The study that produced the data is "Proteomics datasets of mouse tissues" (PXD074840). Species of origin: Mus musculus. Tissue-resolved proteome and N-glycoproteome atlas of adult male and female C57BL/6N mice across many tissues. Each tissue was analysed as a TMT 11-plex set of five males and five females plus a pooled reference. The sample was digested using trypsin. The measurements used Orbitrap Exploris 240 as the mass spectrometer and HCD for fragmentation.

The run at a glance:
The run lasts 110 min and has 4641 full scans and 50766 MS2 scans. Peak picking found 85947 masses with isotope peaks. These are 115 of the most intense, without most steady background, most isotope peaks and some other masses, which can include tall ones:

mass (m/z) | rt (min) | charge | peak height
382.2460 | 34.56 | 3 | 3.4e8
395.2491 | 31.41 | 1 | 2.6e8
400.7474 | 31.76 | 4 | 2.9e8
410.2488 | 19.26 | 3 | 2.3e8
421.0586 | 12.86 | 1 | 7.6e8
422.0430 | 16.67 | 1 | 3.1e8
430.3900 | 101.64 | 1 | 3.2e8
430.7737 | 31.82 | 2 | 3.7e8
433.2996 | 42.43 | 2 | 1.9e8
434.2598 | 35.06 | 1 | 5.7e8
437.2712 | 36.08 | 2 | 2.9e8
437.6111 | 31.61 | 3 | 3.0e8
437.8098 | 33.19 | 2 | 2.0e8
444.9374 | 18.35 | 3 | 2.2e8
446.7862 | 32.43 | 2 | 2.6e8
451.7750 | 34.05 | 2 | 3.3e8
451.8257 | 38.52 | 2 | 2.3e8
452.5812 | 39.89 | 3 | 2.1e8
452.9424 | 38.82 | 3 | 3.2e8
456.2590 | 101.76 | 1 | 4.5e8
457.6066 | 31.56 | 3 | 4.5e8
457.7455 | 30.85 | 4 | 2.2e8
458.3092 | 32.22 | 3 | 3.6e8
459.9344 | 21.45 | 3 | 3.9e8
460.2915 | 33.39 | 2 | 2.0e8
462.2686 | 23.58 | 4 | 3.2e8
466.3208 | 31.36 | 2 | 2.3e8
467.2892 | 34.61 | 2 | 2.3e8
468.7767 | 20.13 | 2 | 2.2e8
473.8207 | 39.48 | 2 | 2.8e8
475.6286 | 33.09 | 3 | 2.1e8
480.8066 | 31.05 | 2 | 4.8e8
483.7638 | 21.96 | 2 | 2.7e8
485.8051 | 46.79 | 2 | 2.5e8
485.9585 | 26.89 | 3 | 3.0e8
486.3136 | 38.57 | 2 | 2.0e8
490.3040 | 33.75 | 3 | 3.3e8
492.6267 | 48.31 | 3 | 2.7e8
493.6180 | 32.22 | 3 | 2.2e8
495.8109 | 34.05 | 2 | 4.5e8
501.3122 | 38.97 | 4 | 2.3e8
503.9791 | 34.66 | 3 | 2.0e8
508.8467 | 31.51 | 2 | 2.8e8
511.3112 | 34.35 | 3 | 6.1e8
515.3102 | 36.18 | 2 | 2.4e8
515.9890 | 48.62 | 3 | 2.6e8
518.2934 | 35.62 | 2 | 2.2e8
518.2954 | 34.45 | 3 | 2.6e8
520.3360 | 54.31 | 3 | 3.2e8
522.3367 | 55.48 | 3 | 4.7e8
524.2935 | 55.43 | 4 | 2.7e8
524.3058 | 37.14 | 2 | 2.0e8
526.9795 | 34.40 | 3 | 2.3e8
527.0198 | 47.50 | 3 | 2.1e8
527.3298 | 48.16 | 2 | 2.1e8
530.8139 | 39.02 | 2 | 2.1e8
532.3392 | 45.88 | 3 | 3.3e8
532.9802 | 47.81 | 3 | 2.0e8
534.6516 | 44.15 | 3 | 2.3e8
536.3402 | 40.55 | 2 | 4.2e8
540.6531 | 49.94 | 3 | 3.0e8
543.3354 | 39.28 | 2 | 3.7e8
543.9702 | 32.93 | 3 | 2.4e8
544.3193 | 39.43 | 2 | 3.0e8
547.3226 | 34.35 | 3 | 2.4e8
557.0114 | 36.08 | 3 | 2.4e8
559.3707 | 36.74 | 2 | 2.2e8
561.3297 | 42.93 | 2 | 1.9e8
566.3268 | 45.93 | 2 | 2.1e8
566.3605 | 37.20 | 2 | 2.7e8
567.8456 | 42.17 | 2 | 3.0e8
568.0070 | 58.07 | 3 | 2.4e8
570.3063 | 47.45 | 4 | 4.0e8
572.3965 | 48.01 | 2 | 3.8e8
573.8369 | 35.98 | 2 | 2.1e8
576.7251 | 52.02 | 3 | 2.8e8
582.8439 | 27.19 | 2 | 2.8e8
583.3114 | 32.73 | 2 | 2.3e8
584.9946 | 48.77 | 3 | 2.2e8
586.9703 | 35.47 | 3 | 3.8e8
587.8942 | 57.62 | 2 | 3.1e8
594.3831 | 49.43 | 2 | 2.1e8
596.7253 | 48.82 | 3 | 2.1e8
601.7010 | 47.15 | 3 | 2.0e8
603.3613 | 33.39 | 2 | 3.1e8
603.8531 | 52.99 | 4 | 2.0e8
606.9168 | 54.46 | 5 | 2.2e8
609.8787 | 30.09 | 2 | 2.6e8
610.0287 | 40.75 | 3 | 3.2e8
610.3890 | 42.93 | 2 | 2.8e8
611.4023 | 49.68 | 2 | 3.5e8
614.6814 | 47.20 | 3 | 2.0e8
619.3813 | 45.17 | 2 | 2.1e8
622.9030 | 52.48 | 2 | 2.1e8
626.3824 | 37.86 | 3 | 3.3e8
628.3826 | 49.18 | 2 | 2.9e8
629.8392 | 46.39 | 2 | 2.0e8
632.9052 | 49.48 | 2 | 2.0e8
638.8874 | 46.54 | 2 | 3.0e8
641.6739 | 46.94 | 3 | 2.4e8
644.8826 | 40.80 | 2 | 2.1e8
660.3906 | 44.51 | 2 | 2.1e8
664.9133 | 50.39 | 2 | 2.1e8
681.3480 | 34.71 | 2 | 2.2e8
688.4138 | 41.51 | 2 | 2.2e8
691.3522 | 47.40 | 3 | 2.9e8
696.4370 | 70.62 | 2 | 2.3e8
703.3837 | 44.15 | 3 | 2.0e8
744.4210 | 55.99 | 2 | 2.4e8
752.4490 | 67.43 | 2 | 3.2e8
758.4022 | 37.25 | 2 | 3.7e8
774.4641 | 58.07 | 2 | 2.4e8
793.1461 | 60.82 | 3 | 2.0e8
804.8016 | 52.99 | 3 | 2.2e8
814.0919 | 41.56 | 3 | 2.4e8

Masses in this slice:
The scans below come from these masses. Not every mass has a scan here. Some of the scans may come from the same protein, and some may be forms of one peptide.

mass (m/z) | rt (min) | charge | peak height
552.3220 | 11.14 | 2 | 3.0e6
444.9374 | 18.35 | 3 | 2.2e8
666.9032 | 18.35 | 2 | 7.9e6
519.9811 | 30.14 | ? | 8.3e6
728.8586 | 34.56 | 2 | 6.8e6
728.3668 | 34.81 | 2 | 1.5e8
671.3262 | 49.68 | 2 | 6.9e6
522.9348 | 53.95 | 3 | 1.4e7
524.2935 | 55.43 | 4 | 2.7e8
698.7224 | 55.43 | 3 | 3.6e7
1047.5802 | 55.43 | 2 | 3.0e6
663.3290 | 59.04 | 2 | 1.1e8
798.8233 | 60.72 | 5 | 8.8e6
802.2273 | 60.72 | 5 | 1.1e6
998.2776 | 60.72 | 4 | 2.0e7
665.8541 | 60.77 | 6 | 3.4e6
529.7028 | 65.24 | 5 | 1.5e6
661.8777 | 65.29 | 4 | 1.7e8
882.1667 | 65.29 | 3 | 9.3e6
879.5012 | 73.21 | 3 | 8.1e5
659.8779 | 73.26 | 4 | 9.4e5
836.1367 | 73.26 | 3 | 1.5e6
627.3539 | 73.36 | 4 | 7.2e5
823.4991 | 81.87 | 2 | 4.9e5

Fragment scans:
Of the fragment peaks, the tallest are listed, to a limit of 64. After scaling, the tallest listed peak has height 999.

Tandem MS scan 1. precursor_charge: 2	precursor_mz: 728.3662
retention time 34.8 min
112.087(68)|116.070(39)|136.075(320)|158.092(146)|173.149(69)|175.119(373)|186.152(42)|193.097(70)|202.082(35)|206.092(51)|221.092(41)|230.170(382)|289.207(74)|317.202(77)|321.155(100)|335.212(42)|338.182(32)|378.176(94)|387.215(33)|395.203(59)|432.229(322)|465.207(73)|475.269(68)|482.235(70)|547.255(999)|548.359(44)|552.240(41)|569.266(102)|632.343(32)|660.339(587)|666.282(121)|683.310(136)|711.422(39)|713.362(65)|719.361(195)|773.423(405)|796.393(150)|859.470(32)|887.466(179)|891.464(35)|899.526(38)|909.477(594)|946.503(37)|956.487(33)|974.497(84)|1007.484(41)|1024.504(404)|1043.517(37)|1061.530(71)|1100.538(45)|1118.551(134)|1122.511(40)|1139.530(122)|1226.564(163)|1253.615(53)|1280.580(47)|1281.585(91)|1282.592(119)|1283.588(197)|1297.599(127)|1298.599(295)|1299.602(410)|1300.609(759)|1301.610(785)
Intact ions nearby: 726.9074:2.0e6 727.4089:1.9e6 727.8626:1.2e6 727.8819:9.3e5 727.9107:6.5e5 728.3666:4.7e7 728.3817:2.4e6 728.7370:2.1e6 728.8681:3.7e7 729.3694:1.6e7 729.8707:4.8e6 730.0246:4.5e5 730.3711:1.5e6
Peak labels: y1 (175.119), y2 (338.182), y3 (395.203), y4 (482.235), y5 (569.266), y6 (683.310), y7 (796.393), y8 (909.477), y9 (1024.504), y10 (1139.530), b1 (317.202), b2 (432.229), b3 (547.255), b4 (660.339), b5 (773.423), b6 (887.466), b7 (974.497), b8 (1061.530), b9 (1118.551), y1-NH3 (158.092), y2-NH3 (321.155), y3-NH3 (378.176), y4-NH3 (465.207), y5-NH3 (552.240), y6-NH3 (666.282), y8-H2O (891.464), y9-NH3 (1007.484), y10-NH3 (1122.511), b7-H2O (956.487), b8-H2O (1043.517), b9-H2O (1100.538), a1 (289.207), a4 (632.343), a6 (859.470), a7 (946.503), prec-H2O++ (719.361), int GY-CO (193.097), int NS (202.082), int GY (221.092), imm(R-NH3) (112.087), imm(Y) (136.075), intact tag (230.170)
Matches: {"(tmt)-SDDIINSSGYR": "99%"}

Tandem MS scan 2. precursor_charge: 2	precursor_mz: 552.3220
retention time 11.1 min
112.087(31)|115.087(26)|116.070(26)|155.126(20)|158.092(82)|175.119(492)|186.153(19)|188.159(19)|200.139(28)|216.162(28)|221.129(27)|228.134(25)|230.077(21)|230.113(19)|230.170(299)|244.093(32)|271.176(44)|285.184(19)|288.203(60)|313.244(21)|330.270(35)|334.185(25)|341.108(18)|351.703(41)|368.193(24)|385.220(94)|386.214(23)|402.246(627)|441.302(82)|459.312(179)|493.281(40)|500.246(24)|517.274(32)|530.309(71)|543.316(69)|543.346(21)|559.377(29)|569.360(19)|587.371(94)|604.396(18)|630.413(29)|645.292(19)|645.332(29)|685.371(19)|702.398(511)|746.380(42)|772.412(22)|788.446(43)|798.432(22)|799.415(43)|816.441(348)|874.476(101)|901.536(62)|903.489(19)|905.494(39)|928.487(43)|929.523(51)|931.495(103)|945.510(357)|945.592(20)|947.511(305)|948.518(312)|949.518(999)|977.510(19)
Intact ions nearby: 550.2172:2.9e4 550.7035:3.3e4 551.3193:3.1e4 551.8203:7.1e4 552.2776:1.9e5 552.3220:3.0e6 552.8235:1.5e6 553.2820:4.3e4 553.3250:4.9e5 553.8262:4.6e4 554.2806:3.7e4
Peak labels: y1 (175.119), y2 (288.203), y3 (402.246), y4 (517.274), y5 (645.332), y6 (746.380), b2 (459.312), b3 (587.371), b4 (702.398), b4++ (351.703), b5 (816.441), b6 (929.523), y1-NH3 (158.092), y2-NH3 (271.176), y3-NH3 (385.220), y4-NH3 (500.246), b2-H2O (441.302), b3-H2O (569.360), b4-NH3 (685.371), b5-H2O (798.432), b5-NH3 (799.415), a1 (330.270), a3 (559.377), a5 (788.446), a6 (901.536), prec-H2O++ (543.316), int NI-CO (200.139), int NI (228.134), int DN (230.077), int TQ (230.113), int QD (244.093), imm(R-NH3) (112.087), intact tag (230.170)
Matches: {"(tmt)-KTQDNIR": "90%"}

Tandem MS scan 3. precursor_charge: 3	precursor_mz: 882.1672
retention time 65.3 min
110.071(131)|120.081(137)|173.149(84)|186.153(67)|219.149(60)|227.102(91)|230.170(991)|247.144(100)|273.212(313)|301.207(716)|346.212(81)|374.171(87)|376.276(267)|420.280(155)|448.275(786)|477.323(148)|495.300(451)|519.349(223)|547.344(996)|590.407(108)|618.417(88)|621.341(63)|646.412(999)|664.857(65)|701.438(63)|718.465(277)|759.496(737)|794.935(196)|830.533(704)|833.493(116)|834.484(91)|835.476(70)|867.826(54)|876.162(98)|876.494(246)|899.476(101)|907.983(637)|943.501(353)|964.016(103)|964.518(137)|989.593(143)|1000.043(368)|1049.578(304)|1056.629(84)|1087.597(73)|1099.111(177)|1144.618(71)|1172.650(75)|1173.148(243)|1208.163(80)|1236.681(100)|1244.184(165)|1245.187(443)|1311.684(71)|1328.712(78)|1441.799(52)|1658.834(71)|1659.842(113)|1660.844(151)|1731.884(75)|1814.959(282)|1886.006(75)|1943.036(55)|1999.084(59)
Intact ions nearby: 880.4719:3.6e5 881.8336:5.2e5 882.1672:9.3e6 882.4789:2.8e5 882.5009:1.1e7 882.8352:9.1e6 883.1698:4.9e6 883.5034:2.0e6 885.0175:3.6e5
Peak labels: y1 (376.276), y2 (477.323), y3 (590.407), y4 (718.465), y5 (833.493), y6 (989.593), y6++ (495.300), y8++ (621.341), y9 (1328.712), y9++ (664.857), y10 (1441.799), y11++ (794.935), y13 (1814.959), y13++ (907.983), y14 (1886.006), y14++ (943.501), y15 (1999.084), y15++ (1000.043), y16++ (1049.578), y17++ (1099.111), y18++ (1172.650), b1 (301.207), b2 (448.275), b3 (547.344), b4 (646.412), b5 (759.496), b6 (830.533), b8 (1056.629), b15++ (964.016), y4-NH3 (701.438), y7-NH3 (1087.597), y9-NH3 (1311.684), y13-NH3++ (899.476), a1 (273.212), a2 (420.280), a3 (519.349), a4 (618.417), prec-H2O+++ (876.162), prec-NH3+++ (876.494), int FV-CO (219.149), int PE (227.102), int FV (247.144), int FVV (346.212), int PEF (374.171), imm(H) (110.071), imm(F) (120.081), intact tag (230.170), b15++ M+1 (964.518)
Matches: {"(tmt)-AFVVLAPEFLSHDRDQLTK(tmt)": "99%"}

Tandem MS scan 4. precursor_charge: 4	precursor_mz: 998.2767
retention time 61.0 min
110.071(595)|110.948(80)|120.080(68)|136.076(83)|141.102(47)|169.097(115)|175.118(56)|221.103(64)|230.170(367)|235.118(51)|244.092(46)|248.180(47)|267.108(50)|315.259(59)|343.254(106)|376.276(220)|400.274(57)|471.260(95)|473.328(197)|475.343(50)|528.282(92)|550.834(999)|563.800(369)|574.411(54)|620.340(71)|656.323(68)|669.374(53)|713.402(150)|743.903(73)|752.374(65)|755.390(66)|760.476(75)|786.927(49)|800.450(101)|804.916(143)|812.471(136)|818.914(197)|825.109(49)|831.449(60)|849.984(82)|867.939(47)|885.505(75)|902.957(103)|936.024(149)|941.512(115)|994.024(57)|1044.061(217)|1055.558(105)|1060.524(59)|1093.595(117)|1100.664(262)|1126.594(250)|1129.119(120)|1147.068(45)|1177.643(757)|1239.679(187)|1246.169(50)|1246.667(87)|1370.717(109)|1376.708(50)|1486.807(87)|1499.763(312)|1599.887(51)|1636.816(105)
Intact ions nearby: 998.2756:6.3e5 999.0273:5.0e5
Peak labels: y1 (376.276), y2 (475.343), y3 (574.411), y5 (760.476), y8 (1100.664), y8++ (550.834), y12 (1486.807), y12++ (743.903), y13 (1599.887), y13++ (800.450), y14++ (849.984), y15++ (885.505), y16++ (936.024), y18++ (1044.061), y19++ (1093.595), y20++ (1129.119), y21++ (1177.643), y22++ (1246.169), b1 (343.254), b2 (400.274), b5 (713.402), b6 (812.471), b7 (941.512), b8 (1055.558), b9 (1126.594), b10 (1239.679), b11 (1370.717), b12 (1499.763), b13 (1636.816), b13++ (818.914), b15++ (902.957), b18++ (1060.524), a1 (315.259), prec-NH3++++ (994.024), int PA-CO (141.102), int PA (169.097), int HP (235.118), int EN (244.092), int EH (267.108), imm(H) (110.071), intact tag (230.170), y22++ M+1 (1246.667)
Matches: {"(tmt)-IGPSEVENALMEHPAVSETAVISSPDPSRGEVVK(tmt)": "99%"}

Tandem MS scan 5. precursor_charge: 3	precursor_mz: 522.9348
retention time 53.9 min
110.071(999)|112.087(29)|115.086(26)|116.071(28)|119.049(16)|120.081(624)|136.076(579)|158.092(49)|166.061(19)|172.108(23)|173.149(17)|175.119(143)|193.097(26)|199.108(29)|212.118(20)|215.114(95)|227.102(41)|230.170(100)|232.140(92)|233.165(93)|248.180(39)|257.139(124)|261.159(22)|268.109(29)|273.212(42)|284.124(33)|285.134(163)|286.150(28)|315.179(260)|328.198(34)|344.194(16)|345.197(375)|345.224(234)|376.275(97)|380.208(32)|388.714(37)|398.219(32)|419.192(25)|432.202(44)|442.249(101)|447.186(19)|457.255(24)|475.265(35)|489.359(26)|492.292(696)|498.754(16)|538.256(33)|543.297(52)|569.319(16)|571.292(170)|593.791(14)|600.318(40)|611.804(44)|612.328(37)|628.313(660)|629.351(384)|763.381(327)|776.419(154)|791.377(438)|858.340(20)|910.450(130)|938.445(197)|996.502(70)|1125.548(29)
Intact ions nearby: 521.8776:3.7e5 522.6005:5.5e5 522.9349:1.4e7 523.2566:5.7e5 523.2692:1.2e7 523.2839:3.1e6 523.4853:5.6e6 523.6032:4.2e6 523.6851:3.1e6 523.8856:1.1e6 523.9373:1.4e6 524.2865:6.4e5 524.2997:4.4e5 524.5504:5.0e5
Peak labels: y1 (175.119), y2 (232.140), y3 (345.224), y4 (492.292), y5 (629.351), y5++ (315.179), y6 (776.419), y6++ (388.714), y8 (996.502), y8++ (498.754), y9 (1125.548), y10++ (611.804), b1 (345.197), b2 (442.249), b3 (571.292), b4 (628.313), b5 (791.377), b6 (938.445), b7++ (538.256), y1-NH3 (158.092), y2-NH3 (215.114), y3-NH3 (328.198), y4-NH3 (475.265), y5-NH3 (612.328), a3 (543.297), a4 (600.318), a5 (763.381), a6 (910.450), int PE-CO (199.108), int PE (227.102), int FI-CO (233.165), int FH-CO (257.139), int FI (261.159), int PEG (284.124), int FH (285.134), int HFI (398.219), int FHF (432.202), int PEGY (447.186), imm(H) (110.071), imm(R-NH3) (112.087), imm(F) (120.081), imm(Y) (136.076), intact tag (230.170)
Matches: {"(tmt)-DPEGYFHFIGR": "99%"}

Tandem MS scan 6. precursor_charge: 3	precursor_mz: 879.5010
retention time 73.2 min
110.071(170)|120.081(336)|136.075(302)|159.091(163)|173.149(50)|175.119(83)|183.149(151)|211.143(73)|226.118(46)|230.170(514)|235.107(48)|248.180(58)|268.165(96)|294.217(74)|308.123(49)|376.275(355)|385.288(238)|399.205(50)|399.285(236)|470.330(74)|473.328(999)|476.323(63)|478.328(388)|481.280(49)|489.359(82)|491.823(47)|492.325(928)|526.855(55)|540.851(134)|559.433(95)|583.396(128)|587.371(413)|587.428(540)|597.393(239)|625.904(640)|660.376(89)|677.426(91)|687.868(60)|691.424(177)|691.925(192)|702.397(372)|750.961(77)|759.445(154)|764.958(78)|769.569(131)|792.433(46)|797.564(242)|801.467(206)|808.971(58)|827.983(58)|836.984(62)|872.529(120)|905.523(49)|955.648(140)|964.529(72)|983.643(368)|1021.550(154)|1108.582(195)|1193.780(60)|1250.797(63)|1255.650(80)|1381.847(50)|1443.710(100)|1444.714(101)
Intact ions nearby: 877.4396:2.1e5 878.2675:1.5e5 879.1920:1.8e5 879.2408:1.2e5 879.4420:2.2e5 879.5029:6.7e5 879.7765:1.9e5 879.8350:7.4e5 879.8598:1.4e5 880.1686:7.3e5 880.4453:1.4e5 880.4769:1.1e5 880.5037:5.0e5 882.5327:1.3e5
Peak labels: y1 (376.275), y2 (473.328), y3 (587.371), y4 (702.397), y5 (801.467), y6 (964.529), y7 (1021.550), y8 (1108.582), y9 (1255.650), y11 (1443.710), b1 (587.428), b1++ (294.217), b3 (797.564), b3++ (399.285), b4 (983.643), b4++ (492.325), b5++ (540.851), b6 (1193.780), b6++ (597.393), b7 (1250.797), b7++ (625.904), b8 (1381.847), b8++ (691.424), b9++ (764.958), b11++ (836.984), b11-H2O++ (827.983), a1 (559.433), a3 (769.569), a4 (955.648), int PI-CO (183.149), int PI (211.143), int FS (235.107), int PIG (268.165), int SGY (308.123), int PIGM (399.205), imm(F) (120.081), imm(Y) (136.075), imm(W) (159.091), intact tag (230.170), b8++ M+1 (691.925), y11 M+1 (1444.714)
Matches: {"(tmt)-K(tmt)PIWPIGMFSGYVDNPK(tmt)": "99%"}

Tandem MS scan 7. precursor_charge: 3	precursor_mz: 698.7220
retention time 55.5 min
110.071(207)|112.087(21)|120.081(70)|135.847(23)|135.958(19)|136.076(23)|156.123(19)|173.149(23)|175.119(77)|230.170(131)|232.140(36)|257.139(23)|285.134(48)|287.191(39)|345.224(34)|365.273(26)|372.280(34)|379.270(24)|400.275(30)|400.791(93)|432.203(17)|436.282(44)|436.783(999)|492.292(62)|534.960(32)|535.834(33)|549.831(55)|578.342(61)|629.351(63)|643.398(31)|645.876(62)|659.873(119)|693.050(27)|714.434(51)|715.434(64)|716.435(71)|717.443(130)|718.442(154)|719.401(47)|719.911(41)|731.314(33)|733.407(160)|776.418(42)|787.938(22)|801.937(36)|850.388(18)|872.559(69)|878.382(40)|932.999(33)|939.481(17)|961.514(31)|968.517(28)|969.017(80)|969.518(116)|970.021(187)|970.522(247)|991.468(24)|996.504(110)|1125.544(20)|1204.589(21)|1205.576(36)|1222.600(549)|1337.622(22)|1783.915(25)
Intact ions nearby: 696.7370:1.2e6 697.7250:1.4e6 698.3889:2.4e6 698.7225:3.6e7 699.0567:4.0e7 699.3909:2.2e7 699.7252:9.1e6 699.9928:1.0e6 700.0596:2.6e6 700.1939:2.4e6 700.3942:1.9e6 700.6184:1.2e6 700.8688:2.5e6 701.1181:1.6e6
Compared with scan 5, the neutral mass is about 527.36 Da heavier. Recurring here: that scan's y1, y2, y3, y4, y5, y6, y8 and y9. Shifted by that mass, divided by the ion's charge: scan 5's b1 to 872.559 (b4 here), b7++ to 801.937 (b10++ here).
Peak labels: y1 (175.119), y2 (232.140), y3 (345.224), y4 (492.292), y5 (629.351), y6 (776.418), y7 (939.481), y8 (996.504), y9 (1125.544), y10 (1222.600), y11 (1337.622), b1 (287.191), b2 (400.275), b3++ (379.270), b4 (872.559), b4++ (436.783), b6++ (549.831), b7++ (578.342), b8++ (659.873), b9++ (733.407), b10++ (801.937), y10-H2O (1204.589), y10-NH3 (1205.576), a2 (372.280), prec-NH3+++ (693.050), int FH-CO (257.139), int FH (285.134), int FHF (432.203), int PEGYFH (731.314), imm(H) (110.071), imm(R-NH3) (112.087), imm(F) (120.081), imm(Y) (136.076), intact tag (230.170)
Matches: {"(tmt)-GIK(tmt)DPEGYFHFIGR": "99%"}

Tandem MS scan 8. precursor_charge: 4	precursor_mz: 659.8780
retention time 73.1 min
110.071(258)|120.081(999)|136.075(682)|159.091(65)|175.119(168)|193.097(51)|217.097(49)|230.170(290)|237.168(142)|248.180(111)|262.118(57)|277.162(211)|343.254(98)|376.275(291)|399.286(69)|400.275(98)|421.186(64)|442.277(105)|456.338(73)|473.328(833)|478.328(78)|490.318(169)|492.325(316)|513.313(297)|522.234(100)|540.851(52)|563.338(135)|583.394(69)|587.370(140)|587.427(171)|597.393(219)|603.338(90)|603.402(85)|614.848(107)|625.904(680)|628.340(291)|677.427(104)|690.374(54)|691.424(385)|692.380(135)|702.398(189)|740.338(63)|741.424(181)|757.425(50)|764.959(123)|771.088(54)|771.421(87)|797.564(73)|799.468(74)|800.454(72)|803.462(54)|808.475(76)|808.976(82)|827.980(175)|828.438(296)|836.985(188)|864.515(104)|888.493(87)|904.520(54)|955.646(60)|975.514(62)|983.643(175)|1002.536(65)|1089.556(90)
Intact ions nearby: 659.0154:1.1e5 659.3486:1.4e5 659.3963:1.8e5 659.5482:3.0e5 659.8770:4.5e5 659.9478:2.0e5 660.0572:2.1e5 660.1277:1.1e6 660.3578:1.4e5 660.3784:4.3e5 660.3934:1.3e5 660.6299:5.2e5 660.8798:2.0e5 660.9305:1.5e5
The same neutral mass as scan 6, in a different charge state and at about the same time. Recurring here: that scan's b7++, b8++, b9++, b11++, y1, y2, y3 and y4.
Peak labels: y1 (376.275), y2 (473.328), y2++ (237.168), y3 (587.370), y4 (702.398), b1 (587.427), b3 (797.564), b3++ (399.286), b4 (983.643), b4++ (492.325), b5++ (540.851), b6++ (597.393), b7++ (625.904), b8++ (691.424), b9++ (764.959), b10++ (808.475), b11++ (836.985), b10-H2O++ (799.468), b11-H2O++ (827.980), a4 (955.646), imm(F) (120.081), imm(Y) (136.075), imm(W) (159.091), intact tag (230.170), b10++ M+1 (808.976)
Matches: {"(tmt)-K(tmt)PIWPIGMFSGYVDNPK(tmt)": "99%"}

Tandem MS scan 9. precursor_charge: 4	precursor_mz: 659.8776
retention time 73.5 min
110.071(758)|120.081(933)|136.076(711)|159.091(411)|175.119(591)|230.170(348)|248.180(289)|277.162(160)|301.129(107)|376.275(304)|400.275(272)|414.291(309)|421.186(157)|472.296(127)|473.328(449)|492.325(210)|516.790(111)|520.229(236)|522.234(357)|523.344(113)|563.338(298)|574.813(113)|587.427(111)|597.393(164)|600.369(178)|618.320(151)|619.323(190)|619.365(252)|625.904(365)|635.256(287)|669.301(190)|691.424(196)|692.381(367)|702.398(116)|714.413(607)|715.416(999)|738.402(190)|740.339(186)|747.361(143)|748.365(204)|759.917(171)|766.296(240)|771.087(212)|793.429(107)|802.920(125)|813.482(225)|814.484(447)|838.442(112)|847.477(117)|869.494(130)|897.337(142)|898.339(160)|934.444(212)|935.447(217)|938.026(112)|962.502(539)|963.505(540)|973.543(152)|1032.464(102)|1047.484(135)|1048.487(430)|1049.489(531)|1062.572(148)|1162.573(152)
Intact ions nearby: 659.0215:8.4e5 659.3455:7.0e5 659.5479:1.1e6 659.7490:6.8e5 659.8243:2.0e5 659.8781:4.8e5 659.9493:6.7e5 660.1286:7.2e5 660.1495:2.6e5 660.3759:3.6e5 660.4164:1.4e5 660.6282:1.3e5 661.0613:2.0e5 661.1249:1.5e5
The same neutral mass as scan 6, at another charge and at about the same time. The peaks in common include that scan's b1, b4++, b6++, b7++, b8++, y1, y2 and y4.
Peak labels: y1 (376.275), y2 (473.328), y4 (702.398), b1 (587.427), b4++ (492.325), b6++ (597.393), b7++ (625.904), b8++ (691.424), y9-H2O++ (619.323), imm(F) (120.081), imm(Y) (136.076), imm(W) (159.091), intact tag (230.170)
Matches: {"(tmt)-K(tmt)PIWPIGMFSGYVDNPK(tmt)": "90%"}

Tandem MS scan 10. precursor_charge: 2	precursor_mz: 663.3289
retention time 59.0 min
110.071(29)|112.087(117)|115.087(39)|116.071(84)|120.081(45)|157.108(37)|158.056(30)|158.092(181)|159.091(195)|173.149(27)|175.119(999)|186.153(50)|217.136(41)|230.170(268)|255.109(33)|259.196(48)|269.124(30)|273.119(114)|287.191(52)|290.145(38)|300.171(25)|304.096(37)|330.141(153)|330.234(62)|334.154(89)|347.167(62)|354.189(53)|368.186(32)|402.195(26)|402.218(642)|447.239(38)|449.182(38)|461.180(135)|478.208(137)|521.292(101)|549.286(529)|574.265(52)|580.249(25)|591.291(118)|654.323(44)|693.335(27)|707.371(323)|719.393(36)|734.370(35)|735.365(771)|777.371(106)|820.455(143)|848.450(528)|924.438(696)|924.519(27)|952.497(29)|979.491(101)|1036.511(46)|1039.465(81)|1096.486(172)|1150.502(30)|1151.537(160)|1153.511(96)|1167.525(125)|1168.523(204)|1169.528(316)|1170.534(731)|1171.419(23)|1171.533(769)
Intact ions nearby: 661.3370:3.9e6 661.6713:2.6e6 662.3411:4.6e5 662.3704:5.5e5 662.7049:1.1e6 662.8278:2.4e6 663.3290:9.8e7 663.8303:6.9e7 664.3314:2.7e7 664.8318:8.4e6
Peak labels: y1 (175.119), y2 (290.145), y3 (347.167), y4 (478.208), y5 (591.291), y6 (777.371), y7 (924.438), y8 (1039.465), b1 (287.191), b2 (402.218), b3 (549.286), b4 (735.365), b5 (848.450), b6 (979.491), b7 (1036.511), b8 (1151.537), y1-H2O (157.108), y1-NH3 (158.092), y2-NH3 (273.119), y3-NH3 (330.141), y4-NH3 (461.180), y5-NH3 (574.265), a1 (259.196), a3 (521.292), a4 (707.371), a5 (820.455), prec-H2O++ (654.323), int WL (300.171), int MGD (304.096), int FW (334.154), int FWL (447.239), int DFW (449.182), imm(R-NH3) (112.087), imm(F) (120.081), imm(W) (159.091), intact tag (230.170)
Matches: {"(tmt)-GDFWLMGDR": "99%"}

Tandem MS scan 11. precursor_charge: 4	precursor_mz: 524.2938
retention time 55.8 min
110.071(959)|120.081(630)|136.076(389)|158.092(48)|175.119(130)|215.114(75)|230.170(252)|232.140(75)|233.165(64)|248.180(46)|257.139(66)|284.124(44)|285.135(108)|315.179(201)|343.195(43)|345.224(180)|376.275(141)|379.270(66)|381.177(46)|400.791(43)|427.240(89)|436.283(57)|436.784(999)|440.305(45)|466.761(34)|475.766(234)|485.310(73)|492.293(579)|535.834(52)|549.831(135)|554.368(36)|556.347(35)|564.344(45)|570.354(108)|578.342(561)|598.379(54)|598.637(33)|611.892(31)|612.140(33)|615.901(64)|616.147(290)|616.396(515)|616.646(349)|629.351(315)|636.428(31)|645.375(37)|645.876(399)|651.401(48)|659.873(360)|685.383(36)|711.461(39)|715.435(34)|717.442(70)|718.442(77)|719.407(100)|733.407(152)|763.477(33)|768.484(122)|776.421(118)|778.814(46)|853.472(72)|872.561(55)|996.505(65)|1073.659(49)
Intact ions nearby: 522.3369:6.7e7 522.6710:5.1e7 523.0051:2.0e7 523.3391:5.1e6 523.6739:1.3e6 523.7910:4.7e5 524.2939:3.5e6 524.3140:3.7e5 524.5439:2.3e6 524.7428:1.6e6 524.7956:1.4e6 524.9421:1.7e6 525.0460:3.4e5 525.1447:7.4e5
Same neutral mass as scan 7, at another charge and at about the same time. The peaks in common include that scan's b9++, y1, y2, y3, y4, y5, y6 and y8.
Peak labels: y1 (175.119), y2 (232.140), y3 (345.224), y4 (492.293), y5 (629.351), y5++ (315.179), y6 (776.421), y8 (996.505), b3++ (379.270), b4 (872.561), b4++ (436.784), b5++ (485.310), b6++ (549.831), b7++ (578.342), b8++ (659.873), b9++ (733.407), y1-NH3 (158.092), y2-NH3 (215.114), int FH-CO (257.139), int PEG (284.124), int FH (285.135), imm(H) (110.071), imm(F) (120.081), imm(Y) (136.076), intact tag (230.170)
Matches: {"(tmt)-GIK(tmt)DPEGYFHFIGR": "99%"}

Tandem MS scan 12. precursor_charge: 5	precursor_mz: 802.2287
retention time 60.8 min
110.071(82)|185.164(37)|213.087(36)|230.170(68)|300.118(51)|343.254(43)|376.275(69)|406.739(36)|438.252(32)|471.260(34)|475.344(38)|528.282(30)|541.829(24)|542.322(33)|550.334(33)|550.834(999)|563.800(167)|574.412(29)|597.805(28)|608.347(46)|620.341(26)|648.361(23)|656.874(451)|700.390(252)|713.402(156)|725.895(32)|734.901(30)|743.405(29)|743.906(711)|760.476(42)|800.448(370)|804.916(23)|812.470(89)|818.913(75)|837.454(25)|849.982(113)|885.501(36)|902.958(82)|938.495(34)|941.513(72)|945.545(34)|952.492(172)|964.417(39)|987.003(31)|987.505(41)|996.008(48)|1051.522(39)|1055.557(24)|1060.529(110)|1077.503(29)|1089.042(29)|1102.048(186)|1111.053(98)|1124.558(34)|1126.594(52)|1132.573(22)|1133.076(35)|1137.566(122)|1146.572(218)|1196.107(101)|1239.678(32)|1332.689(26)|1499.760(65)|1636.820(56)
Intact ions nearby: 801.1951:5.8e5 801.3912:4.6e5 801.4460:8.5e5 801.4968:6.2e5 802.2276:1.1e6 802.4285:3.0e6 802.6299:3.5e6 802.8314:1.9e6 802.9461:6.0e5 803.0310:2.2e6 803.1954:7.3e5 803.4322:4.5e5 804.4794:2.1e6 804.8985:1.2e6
Peak labels: y1 (376.275), y2 (475.344), y3 (574.412), y5 (760.476), y8++ (550.834), y9++ (608.347), b1 (343.254), b5 (713.402), b6 (812.470), b7 (941.513), b8 (1055.557), b9 (1126.594), b10 (1239.678), b12 (1499.760), b13 (1636.820), b13++ (818.913), b15++ (902.958), b16++ (952.492), b17++ (996.008), b18++ (1060.529), b19++ (1111.053), b20++ (1146.572), b21++ (1196.107), y8-H2O++ (541.829), y8-NH3++ (542.322), b17-H2O++ (987.003), b18-H2O++ (1051.522), b19-H2O++ (1102.048), b20-H2O++ (1137.566), int DP (213.087), int DPS (300.118), imm(H) (110.071), intact tag (230.170), b17-H2O++ M+1 (987.505)
Matches: {"(tmt)-IGPSEVENALMEHPAVSETAVISSP(ox)DPSRGEVVK(tmt) selected as M+1": "80%", "(tmt)-IGPSEVENALMEHP(ox)AVSETAVISSPDPSRGEVVK(tmt) selected as M+1": "10%"}

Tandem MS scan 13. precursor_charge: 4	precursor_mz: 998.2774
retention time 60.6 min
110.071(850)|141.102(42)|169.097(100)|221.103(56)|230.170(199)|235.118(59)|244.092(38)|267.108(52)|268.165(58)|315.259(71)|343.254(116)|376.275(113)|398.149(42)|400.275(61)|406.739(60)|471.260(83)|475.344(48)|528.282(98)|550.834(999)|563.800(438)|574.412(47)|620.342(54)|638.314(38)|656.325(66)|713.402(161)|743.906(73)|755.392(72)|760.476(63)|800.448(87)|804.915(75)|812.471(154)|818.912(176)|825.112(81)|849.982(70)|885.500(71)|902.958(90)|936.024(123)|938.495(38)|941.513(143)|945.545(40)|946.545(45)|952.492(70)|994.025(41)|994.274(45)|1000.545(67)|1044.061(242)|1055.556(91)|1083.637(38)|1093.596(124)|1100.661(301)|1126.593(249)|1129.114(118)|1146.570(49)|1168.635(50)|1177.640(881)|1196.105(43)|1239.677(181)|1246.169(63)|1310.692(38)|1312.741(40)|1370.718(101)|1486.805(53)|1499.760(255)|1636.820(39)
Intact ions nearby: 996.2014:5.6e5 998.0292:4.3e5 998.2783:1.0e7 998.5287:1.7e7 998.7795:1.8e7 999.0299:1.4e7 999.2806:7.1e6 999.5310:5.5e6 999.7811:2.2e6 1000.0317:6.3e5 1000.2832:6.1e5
The same precursor as scan 4 and at about the same time. Recurring here: scan 4's y14++, y15++, y16++, y18++, y19++, y20++, y21++ and y22++.
Peak labels: y1 (376.275), y2 (475.344), y3 (574.412), y5 (760.476), y8 (1100.661), y8++ (550.834), y10 (1312.741), y12 (1486.805), y12++ (743.906), y13++ (800.448), y14++ (849.982), y15++ (885.500), y16++ (936.024), y17++ (1000.545), y18++ (1044.061), y19++ (1093.596), y20++ (1129.114), y21++ (1177.640), y22++ (1246.169), y23++ (1310.692), b1 (343.254), b2 (400.275), b5 (713.402), b6 (812.471), b7 (941.513), b8 (1055.556), b9 (1126.593), b10 (1239.677), b11 (1370.718), b12 (1499.760), b13 (1636.820), b13++ (818.912), b15++ (902.958), b16++ (952.492), b20++ (1146.570), b21++ (1196.105), y8-NH3 (1083.637), y21-H2O++ (1168.635), a1 (315.259), prec-NH3++++ (994.025), int PA-CO (141.102), int PA (169.097), int HP (235.118), int EN (244.092), int EH (267.108), int PAV (268.165), int MEH (398.149), imm(H) (110.071), intact tag (230.170), prec-NH3++++ M+1 (994.274)
Matches: {"(tmt)-IGPSEVENALMEHPAVSETAVISSPDPSRGEVVK(tmt)": "99%"}

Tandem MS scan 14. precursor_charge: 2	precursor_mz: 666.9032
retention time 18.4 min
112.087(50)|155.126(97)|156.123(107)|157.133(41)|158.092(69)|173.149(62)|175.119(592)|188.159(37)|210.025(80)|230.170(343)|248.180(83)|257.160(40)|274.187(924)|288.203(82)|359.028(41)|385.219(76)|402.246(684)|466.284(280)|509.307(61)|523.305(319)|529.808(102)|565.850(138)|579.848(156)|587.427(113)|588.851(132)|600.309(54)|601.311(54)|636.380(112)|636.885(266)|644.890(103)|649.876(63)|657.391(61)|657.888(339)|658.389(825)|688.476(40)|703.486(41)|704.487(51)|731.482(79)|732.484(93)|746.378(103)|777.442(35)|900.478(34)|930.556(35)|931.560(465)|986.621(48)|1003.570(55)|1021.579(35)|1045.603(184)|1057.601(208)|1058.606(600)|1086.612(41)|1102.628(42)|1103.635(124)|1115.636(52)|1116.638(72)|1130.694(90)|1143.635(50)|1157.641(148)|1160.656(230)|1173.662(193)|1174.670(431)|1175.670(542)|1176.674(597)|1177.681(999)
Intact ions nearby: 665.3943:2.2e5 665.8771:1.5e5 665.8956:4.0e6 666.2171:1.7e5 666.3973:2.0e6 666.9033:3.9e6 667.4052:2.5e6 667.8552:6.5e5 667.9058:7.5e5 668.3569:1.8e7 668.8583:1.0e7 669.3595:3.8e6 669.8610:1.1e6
Compared with scan 2, the neutral mass is about 229.16 Da heavier. Shared peaks include scan 2's y1, y2, y3 and y6. Shifted by that mass, divided by the ion's charge: that scan's b2 to 688.476, b4 to 931.560, b4++ to 466.284, b5 to 1045.603.
Peak labels: y1 (175.119), y2 (288.203), y3 (402.246), y6 (746.378), b1 (587.427), b2 (688.476), b4 (931.560), b4++ (466.284), b5 (1045.603), b5++ (523.305), b6++ (579.848), y1-NH3 (158.092), y3-NH3 (385.219), prec-NH3++ (658.389), imm(R-NH3) (112.087), intact tag (230.170)
Matches: {"(tmt)-K(tmt)TQDNIR": "99%"}

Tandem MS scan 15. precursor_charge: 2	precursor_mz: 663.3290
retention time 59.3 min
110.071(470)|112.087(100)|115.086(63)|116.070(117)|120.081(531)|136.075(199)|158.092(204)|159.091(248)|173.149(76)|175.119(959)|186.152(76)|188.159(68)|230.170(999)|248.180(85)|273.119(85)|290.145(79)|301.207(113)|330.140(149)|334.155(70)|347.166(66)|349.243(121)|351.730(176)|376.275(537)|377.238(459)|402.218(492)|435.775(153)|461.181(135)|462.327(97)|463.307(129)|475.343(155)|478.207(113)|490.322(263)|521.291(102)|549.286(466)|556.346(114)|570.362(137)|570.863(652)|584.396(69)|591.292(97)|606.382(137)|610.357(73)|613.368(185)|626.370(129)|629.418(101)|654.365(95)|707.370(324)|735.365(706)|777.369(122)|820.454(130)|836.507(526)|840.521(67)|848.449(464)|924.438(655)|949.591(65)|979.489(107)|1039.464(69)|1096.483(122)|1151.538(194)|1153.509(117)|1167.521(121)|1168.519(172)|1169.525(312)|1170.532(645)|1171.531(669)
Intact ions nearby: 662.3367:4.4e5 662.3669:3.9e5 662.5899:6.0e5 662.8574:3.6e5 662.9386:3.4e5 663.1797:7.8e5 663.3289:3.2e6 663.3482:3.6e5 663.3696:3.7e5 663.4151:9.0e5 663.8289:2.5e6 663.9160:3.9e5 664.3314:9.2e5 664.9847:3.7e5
Same precursor as scan 10 and at about the same time. The peaks in common include that scan's y1, y2, y3, y4, y5, y6, y7 and y8.
Peak labels: y1 (175.119), y2 (290.145), y3 (347.166), y4 (478.207), y5 (591.292), y6 (777.369), y7 (924.438), y8 (1039.464), b2 (402.218), b3 (549.286), b4 (735.365), b5 (848.449), b6 (979.489), b8 (1151.538), y1-NH3 (158.092), y2-NH3 (273.119), y3-NH3 (330.140), y4-NH3 (461.181), a3 (521.291), a4 (707.370), a5 (820.454), imm(R-NH3) (112.087), imm(F) (120.081), imm(W) (159.091), intact tag (230.170)
Matches: {"(tmt)-GDFWLMGDR": "99%"}

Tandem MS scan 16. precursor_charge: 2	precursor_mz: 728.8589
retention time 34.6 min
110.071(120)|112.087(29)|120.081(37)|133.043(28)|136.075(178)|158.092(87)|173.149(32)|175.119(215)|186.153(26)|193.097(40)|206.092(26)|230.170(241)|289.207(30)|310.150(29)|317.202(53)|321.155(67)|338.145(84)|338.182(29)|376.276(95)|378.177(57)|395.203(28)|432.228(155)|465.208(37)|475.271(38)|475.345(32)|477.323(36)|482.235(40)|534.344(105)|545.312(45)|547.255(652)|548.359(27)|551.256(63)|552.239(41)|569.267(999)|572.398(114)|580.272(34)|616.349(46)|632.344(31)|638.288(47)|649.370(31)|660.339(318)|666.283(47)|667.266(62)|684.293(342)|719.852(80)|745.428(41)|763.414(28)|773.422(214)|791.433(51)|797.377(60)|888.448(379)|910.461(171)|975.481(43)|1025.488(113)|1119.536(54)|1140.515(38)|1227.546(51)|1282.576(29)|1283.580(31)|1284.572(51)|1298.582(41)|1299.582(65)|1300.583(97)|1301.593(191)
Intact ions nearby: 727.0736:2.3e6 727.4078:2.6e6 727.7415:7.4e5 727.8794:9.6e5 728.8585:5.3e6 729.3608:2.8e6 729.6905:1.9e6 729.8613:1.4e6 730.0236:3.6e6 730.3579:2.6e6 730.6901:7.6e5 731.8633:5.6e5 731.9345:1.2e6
Compared with scan 1, this peptide measures about 0.99 Da heavier. Recurring here: that scan's b3, b4, b5, y1, y2, y3, y4 and y5. Moved by the same mass: scan 1's b6 to 888.448, b7 to 975.481, b9 to 1119.536, y6 to 684.293, y7 to 797.377.
Peak labels: y1 (175.119), y2 (338.182), y3 (395.203), y4 (482.235), y5 (569.267), y6 (684.293), y7 (797.377), y8 (910.461), y9 (1025.488), y10 (1140.515), b1 (317.202), b2 (432.228), b3 (547.255), b4 (660.339), b5 (773.422), b6 (888.448), b7 (975.481), b9 (1119.536), y1-NH3 (158.092), y2-NH3 (321.155), y3-NH3 (378.177), y4-NH3 (465.208), y5-H2O (551.256), y5-NH3 (552.239), y6-H2O (666.283), y6-NH3 (667.266), a1 (289.207), a4 (632.344), a5 (745.428), prec-H2O++ (719.852), imm(R-NH3) (112.087), imm(Y) (136.075), intact tag (230.170)
Matches: {"(tmt)-SDDIIN(deam)SSGYR": "99%"}

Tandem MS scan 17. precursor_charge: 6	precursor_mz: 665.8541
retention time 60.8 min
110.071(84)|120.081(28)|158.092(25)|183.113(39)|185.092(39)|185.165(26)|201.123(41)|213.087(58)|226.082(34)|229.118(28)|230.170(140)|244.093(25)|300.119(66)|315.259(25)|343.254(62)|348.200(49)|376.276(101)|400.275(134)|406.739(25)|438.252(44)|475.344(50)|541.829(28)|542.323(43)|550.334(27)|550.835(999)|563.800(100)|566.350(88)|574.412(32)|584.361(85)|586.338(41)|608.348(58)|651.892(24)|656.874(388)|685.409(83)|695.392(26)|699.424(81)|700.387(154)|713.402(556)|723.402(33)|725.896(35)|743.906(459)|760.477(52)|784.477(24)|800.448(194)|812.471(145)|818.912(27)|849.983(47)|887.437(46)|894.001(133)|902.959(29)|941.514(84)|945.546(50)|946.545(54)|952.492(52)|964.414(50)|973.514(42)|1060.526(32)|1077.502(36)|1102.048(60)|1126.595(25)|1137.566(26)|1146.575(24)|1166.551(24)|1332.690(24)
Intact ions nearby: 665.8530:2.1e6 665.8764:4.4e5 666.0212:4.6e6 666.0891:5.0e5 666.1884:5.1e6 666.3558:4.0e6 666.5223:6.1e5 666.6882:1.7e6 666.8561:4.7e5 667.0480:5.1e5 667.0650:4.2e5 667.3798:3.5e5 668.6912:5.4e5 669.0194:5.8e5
Same neutral mass as scan 13, in a different charge state and at about the same time. Shared peaks include scan 13's y1, y2, y3, y5, y8++, y12++, y13++ and y14++.
Peak labels: y1 (376.276), y2 (475.344), y3 (574.412), y5 (760.477), y8++ (550.835), y9++ (608.348), y10++ (656.874), y10+++ (438.252), y11++ (700.387), y12++ (743.906), y13++ (800.448), y14++ (849.983), b1 (343.254), b2 (400.275), b4 (584.361), b5 (713.402), b6 (812.471), b7 (941.514), b9 (1126.595), b13++ (818.912), b15++ (902.959), b16++ (952.492), b18++ (1060.526), b20++ (1146.575), y8-H2O++ (541.829), y8-NH3++ (542.323), b4-H2O (566.350), b5-H2O (695.392), b19-H2O++ (1102.048), b20-H2O++ (1137.566), a1 (315.259), a5 (685.409), a6 (784.477), int IS-H2O (183.113), int PS (185.092), int IS (201.123), int PD (213.087), int EN-H2O (226.082), int EV (229.118), int EN (244.093), int SPD (300.119), imm(H) (110.071), intact tag (230.170)
Matches: {"(tmt)-IGPSEVENALMEHPAVSETAVISSPDPSRGEVVK(tmt)": "99%"}

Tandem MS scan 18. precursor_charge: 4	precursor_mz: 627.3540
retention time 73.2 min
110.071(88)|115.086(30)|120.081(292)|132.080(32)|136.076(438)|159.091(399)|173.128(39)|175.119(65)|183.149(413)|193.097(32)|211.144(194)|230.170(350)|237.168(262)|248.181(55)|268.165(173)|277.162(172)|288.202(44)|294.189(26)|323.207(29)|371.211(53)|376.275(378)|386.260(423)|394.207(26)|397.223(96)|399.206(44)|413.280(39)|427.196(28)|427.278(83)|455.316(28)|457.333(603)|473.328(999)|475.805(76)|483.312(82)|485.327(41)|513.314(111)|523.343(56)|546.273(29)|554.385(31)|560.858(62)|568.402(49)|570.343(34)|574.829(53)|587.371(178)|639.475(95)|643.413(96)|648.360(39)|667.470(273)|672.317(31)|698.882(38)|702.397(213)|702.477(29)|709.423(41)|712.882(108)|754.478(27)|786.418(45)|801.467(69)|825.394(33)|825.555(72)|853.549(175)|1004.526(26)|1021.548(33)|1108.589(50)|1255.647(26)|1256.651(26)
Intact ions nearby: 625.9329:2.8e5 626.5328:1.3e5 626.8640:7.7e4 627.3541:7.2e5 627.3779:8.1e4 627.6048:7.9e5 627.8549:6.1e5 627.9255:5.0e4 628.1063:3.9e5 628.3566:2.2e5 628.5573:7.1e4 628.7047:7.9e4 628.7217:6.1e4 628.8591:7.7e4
Relative to scan 6, this peptide measures about 130.09 Da lighter. Shared peaks include that scan's y1, y2, y3, y4, y5, y7, y8 and y9. Moved by the same mass, divided by the ion's charge: that scan's b1 to 457.333 (b2 here), b3 to 667.470 (b4 here), b4 to 853.549 (b5 here), b4++ to 427.278 (b5++ here), b5++ to 475.805 (b6++ here).
Peak labels: y1 (376.275), y2 (473.328), y2++ (237.168), y3 (587.371), y3++ (294.189), y4 (702.397), y5 (801.467), y7 (1021.548), y8 (1108.589), y9 (1255.647), b2 (457.333), b3 (554.385), b4 (667.470), b5 (853.549), b5++ (427.278), b6++ (475.805), b8++ (560.858), y2-H2O (455.316), y3-NH3 (570.343), y7-NH3 (1004.526), b7-H2O++ (523.343), a4 (639.475), a5 (825.555), int PI-CO (183.149), int PI (211.144), int PIG (268.165), int PIW (397.223), int PIGM (399.206), int PIGMF (546.273), int K(tmt)PI (568.402), int K(tmt)PIW (754.478), imm(F) (120.081), imm(Y) (136.076), imm(W) (159.091), intact tag (230.170), y9 M+1 (1256.651)
Matches: {"VK(tmt)PIWPIGMFSGYVDNPK(tmt)": "99%"}

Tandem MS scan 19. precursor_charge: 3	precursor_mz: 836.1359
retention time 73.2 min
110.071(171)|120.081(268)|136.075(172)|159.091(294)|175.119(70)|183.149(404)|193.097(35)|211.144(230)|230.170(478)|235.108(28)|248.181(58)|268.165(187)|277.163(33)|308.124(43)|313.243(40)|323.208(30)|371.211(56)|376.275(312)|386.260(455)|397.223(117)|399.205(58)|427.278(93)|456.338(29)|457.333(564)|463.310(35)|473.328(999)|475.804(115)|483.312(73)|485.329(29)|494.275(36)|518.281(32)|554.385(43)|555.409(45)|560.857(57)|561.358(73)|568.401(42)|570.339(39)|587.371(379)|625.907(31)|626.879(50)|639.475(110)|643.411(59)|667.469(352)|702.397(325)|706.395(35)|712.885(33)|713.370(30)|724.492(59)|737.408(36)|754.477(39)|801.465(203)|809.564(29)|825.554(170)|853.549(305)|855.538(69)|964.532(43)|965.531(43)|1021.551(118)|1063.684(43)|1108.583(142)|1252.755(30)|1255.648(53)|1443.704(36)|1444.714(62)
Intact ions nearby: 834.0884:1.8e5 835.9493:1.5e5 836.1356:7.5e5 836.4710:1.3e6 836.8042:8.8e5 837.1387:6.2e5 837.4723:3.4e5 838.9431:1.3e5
Same neutral mass as scan 18, at another charge and at about the same time. Recurring here: scan 18's y1, y2, y3, y4, y5, y7, y8 and y9.
Peak labels: y1 (376.275), y2 (473.328), y3 (587.371), y4 (702.397), y5 (801.465), y6 (964.532), y7 (1021.551), y8 (1108.583), y9 (1255.648), y11 (1443.704), b2 (457.333), b3 (554.385), b4 (667.469), b5 (853.549), b5++ (427.278), b6++ (475.804), b7 (1063.684), b8++ (560.857), y3-NH3 (570.339), a4 (639.475), a5 (825.554), int PI-CO (183.149), int PI (211.144), int FS (235.108), int PIG (268.165), int SGY (308.124), int PIW (397.223), int PIGM (399.205), int PIWP (494.275), int K(tmt)PI (568.401), int K(tmt)PIW (754.477), imm(F) (120.081), imm(Y) (136.075), imm(W) (159.091), intact tag (230.170), b8++ M+1 (561.358), y6 M+1 (965.531), y11 M+1 (1444.714)
Matches: {"VK(tmt)PIWPIGMFSGYVDNPK(tmt)": "99%"}

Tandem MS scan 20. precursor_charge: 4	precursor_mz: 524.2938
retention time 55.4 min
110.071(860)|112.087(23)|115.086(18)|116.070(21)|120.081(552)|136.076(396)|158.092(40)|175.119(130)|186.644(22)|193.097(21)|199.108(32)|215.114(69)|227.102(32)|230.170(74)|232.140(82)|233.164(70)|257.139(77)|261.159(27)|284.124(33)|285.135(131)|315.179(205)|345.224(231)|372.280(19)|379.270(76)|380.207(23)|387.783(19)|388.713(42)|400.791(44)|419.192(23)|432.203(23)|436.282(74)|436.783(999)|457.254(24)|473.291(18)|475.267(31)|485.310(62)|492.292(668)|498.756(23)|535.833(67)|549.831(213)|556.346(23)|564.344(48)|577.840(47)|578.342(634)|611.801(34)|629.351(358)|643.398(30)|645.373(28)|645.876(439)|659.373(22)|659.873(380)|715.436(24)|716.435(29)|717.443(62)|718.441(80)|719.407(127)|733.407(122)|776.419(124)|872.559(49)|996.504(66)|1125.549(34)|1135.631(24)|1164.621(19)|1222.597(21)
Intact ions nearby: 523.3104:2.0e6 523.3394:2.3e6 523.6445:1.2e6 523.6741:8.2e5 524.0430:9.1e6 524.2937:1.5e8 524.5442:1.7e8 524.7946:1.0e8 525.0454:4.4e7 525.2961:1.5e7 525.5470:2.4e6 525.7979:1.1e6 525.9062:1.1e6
Same precursor as scan 11 and at about the same time. Recurring here: scan 11's y1, y2, y3, y4, y5, y5++, y6 and y8.
Peak labels: y1 (175.119), y2 (232.140), y3 (345.224), y4 (492.292), y5 (629.351), y5++ (315.179), y6 (776.419), y6++ (388.713), y8 (996.504), y8++ (498.756), y9 (1125.549), y10 (1222.597), y10++ (611.801), b3++ (379.270), b4 (872.559), b4++ (436.783), b5++ (485.310), b6++ (549.831), b7++ (578.342), b8++ (659.873), b9++ (733.407), y1-NH3 (158.092), y2-NH3 (215.114), y4-NH3 (475.267), a2 (372.280), int PE-CO (199.108), int PE (227.102), int FI-CO (233.164), int FH-CO (257.139), int FI (261.159), int PEG (284.124), int FH (285.135), int FHF (432.203), int K(tmt)D (473.291), imm(H) (110.071), imm(R-NH3) (112.087), imm(F) (120.081), imm(Y) (136.076), intact tag (230.170)
Matches: {"(tmt)-GIK(tmt)DPEGYFHFIGR": "99%"}

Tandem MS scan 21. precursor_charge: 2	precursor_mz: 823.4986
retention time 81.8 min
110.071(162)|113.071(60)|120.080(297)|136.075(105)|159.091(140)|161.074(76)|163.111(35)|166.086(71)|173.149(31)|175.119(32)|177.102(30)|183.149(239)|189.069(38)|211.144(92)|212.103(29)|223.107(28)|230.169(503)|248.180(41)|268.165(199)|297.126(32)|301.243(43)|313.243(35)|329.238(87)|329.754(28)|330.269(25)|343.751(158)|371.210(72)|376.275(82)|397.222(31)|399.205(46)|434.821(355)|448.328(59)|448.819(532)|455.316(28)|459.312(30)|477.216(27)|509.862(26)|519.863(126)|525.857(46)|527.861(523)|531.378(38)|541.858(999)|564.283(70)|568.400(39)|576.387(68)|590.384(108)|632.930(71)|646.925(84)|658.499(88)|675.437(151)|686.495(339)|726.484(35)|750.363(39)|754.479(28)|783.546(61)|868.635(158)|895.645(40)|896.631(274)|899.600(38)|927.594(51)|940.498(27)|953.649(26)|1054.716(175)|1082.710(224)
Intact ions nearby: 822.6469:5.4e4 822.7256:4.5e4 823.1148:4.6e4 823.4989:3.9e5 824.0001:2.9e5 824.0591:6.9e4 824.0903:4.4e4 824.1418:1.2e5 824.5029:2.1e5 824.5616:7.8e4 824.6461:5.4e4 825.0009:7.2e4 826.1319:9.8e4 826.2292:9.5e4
Peak labels: y1 (166.086), y2 (297.126), y5 (564.283), y6 (750.363), b1 (329.238), b2 (686.495), b3 (783.546), b4 (896.631), b5 (1082.710), b5++ (541.858), b6++ (590.384), b7++ (646.925), b8++ (675.437), a1 (301.243), a2 (658.499), a4 (868.635), a5 (1054.716), int PIG (268.165), int PIW (397.222), int PIGM (399.205), int K(tmt)PI (568.400), int K(tmt)PIW (754.479), imm(F) (120.080), imm(W) (159.091), intact tag (230.169)
Matches: {"(tmt)-VK(tmt)PIWPIGMF": "99%"}

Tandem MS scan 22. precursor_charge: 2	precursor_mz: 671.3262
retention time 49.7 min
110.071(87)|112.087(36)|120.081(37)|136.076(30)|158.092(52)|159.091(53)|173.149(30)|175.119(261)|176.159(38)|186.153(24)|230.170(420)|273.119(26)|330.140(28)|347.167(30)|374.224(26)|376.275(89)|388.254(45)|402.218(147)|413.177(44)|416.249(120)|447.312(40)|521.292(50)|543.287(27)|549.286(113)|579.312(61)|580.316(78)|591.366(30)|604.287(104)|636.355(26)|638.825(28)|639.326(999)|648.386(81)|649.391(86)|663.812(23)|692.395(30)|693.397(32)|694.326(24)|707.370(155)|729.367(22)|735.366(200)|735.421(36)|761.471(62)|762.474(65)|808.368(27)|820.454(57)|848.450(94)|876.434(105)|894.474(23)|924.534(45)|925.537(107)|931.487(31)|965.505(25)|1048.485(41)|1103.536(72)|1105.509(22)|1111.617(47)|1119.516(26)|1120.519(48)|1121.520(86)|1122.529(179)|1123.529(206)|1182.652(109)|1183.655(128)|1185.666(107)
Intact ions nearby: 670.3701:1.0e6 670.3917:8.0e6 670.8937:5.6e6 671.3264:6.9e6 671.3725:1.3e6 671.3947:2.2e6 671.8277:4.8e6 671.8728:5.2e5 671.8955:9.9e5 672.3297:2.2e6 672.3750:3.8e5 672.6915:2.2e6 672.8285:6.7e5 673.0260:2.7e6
Relative to scan 15, this peptide measures about 15.99 Da heavier. Recurring here: that scan's b2, b3, b4, b5, y1 and y3.
Peak labels: y1 (175.119), y3 (347.167), b2 (402.218), b3 (549.286), b4 (735.366), b5 (848.450), y1-NH3 (158.092), y2-NH3 (273.119), y3-NH3 (330.140), y5-CH4SO (543.287), y6-CH4SO (729.367), y7-CH4SO (876.434), b6-CH4SO (931.487), b8-CH4SO (1103.536), a2 (374.224), a3 (521.292), a4 (707.370), a5 (820.454), prec-CH4SO++ (639.326), imm(R-NH3) (112.087), imm(F) (120.081), imm(W) (159.091), intact tag (230.170)
Matches: {"(tmt)-GDFWLM(ox)GDR": "99%"}
Another precursor seems to contribute: (tmt)-WYLGGSAK(tmt) (2+), giving y1 (376.275), y2 (447.312), b2 (579.312), y4 (591.366), y5 (648.386), b3 (692.395), y6 (761.471), y7 (924.534)

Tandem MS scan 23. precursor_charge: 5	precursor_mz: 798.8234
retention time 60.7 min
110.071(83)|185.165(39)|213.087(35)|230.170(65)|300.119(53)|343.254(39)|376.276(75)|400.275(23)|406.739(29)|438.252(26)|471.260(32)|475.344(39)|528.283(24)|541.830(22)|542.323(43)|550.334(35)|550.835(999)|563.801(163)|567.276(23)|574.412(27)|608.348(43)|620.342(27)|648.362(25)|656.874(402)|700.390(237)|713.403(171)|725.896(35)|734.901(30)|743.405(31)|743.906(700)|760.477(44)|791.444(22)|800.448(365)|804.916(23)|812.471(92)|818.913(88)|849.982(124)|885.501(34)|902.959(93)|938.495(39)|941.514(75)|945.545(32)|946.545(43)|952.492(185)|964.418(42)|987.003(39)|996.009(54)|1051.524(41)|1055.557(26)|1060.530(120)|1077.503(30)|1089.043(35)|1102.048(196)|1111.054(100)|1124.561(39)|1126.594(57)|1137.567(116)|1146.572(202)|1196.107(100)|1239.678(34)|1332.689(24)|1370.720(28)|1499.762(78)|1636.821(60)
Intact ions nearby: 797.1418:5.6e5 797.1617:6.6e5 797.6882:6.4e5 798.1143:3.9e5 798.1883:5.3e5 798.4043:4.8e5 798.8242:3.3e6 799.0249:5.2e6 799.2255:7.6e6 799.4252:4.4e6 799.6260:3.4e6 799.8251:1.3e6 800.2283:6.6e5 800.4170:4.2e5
Same neutral mass as scan 13, at another charge and at about the same time. The peaks in common include scan 13's y2, y3, y5, y8++, y12++, y13++, y14++ and y15++.
Peak labels: y1 (376.276), y2 (475.344), y3 (574.412), y5 (760.477), y8++ (550.835), y9++ (608.348), y10++ (656.874), y10+++ (438.252), y11++ (700.390), y12++ (743.906), y13++ (800.448), y14++ (849.982), y15++ (885.501), b1 (343.254), b2 (400.275), b5 (713.403), b6 (812.471), b7 (941.514), b8 (1055.557), b9 (1126.594), b10 (1239.678), b11 (1370.720), b12 (1499.762), b13 (1636.821), b13++ (818.913), b15++ (902.959), b16++ (952.492), b17++ (996.009), b18++ (1060.530), b19++ (1111.054), b20++ (1146.572), b21++ (1196.107), y8-H2O++ (541.830), y8-NH3++ (542.323), y10-NH3++ (648.362), y12-H2O++ (734.901), y13-H2O++ (791.444), b17-H2O++ (987.003), b18-H2O++ (1051.524), b19-H2O++ (1102.048), b20-H2O++ (1137.567), int PD (213.087), int SPD (300.119), imm(H) (110.071), intact tag (230.170)
Matches: {"(tmt)-IGPSEVENALMEHPAVSETAVISSPDPSRGEVVK(tmt)": "99%"}

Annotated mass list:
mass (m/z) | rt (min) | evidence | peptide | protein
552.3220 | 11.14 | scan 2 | (tmt)-KTQDNIR | Acsm2
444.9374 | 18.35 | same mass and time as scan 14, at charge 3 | (tmt)-K(tmt)TQDNIR | Acsm2
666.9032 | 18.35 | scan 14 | (tmt)-K(tmt)TQDNIR | Acsm2
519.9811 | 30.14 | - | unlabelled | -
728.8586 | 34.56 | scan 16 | (tmt)-SDDIIN(deam)SSGYR | Acsm2
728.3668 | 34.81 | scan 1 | (tmt)-SDDIINSSGYR | Acsm2
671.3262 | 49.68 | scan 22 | (tmt)-GDFWLM(ox)GDR | Acsm2
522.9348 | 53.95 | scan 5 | (tmt)-DPEGYFHFIGR | Acsm2
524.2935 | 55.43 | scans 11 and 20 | (tmt)-GIK(tmt)DPEGYFHFIGR | Acsm2
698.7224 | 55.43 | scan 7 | (tmt)-GIK(tmt)DPEGYFHFIGR | Acsm2
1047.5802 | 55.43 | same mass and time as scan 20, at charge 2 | (tmt)-GIK(tmt)DPEGYFHFIGR | Acsm2
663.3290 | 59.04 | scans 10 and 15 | (tmt)-GDFWLMGDR | Acsm2
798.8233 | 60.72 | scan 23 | (tmt)-IGPSEVENALMEHPAVSETAVISSPDPSRGEVVK(tmt) | Acsm2
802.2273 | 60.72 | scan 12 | (tmt)-IGPSEVENALMEHPAVSETAVISSP(ox)DPSRGEVVK(tmt) selected as M+1 (site uncertain) | Acsm2
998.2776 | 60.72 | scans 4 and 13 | (tmt)-IGPSEVENALMEHPAVSETAVISSPDPSRGEVVK(tmt) | Acsm2
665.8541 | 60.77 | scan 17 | (tmt)-IGPSEVENALMEHPAVSETAVISSPDPSRGEVVK(tmt) | Acsm2
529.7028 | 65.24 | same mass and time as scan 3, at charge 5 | (tmt)-AFVVLAPEFLSHDRDQLTK(tmt) | Acsm2
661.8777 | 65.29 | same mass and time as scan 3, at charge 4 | (tmt)-AFVVLAPEFLSHDRDQLTK(tmt) | Acsm2
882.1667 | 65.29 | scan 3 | (tmt)-AFVVLAPEFLSHDRDQLTK(tmt) | Acsm2
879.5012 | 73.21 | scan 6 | (tmt)-K(tmt)PIWPIGMFSGYVDNPK(tmt) | Acsm2
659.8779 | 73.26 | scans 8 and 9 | (tmt)-K(tmt)PIWPIGMFSGYVDNPK(tmt) | Acsm2
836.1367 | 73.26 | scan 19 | VK(tmt)PIWPIGMFSGYVDNPK(tmt) | Acsm2
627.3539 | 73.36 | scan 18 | VK(tmt)PIWPIGMFSGYVDNPK(tmt) | Acsm2
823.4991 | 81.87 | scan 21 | (tmt)-VK(tmt)PIWPIGMF | Acsm2

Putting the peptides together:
- Scans 1, 2, 3, 4, 5, 6, 7, 8, 9, 10, 11, 12, 13, 14, 15, 16, 17, 18, 19, 20, 21, 22 and 23: 10 peptides of Acyl-coenzyme A synthetase ACSM2, mitochondrial (Acsm2, Q8K0L3). These scans cover residues 415-526 of its 575 residues.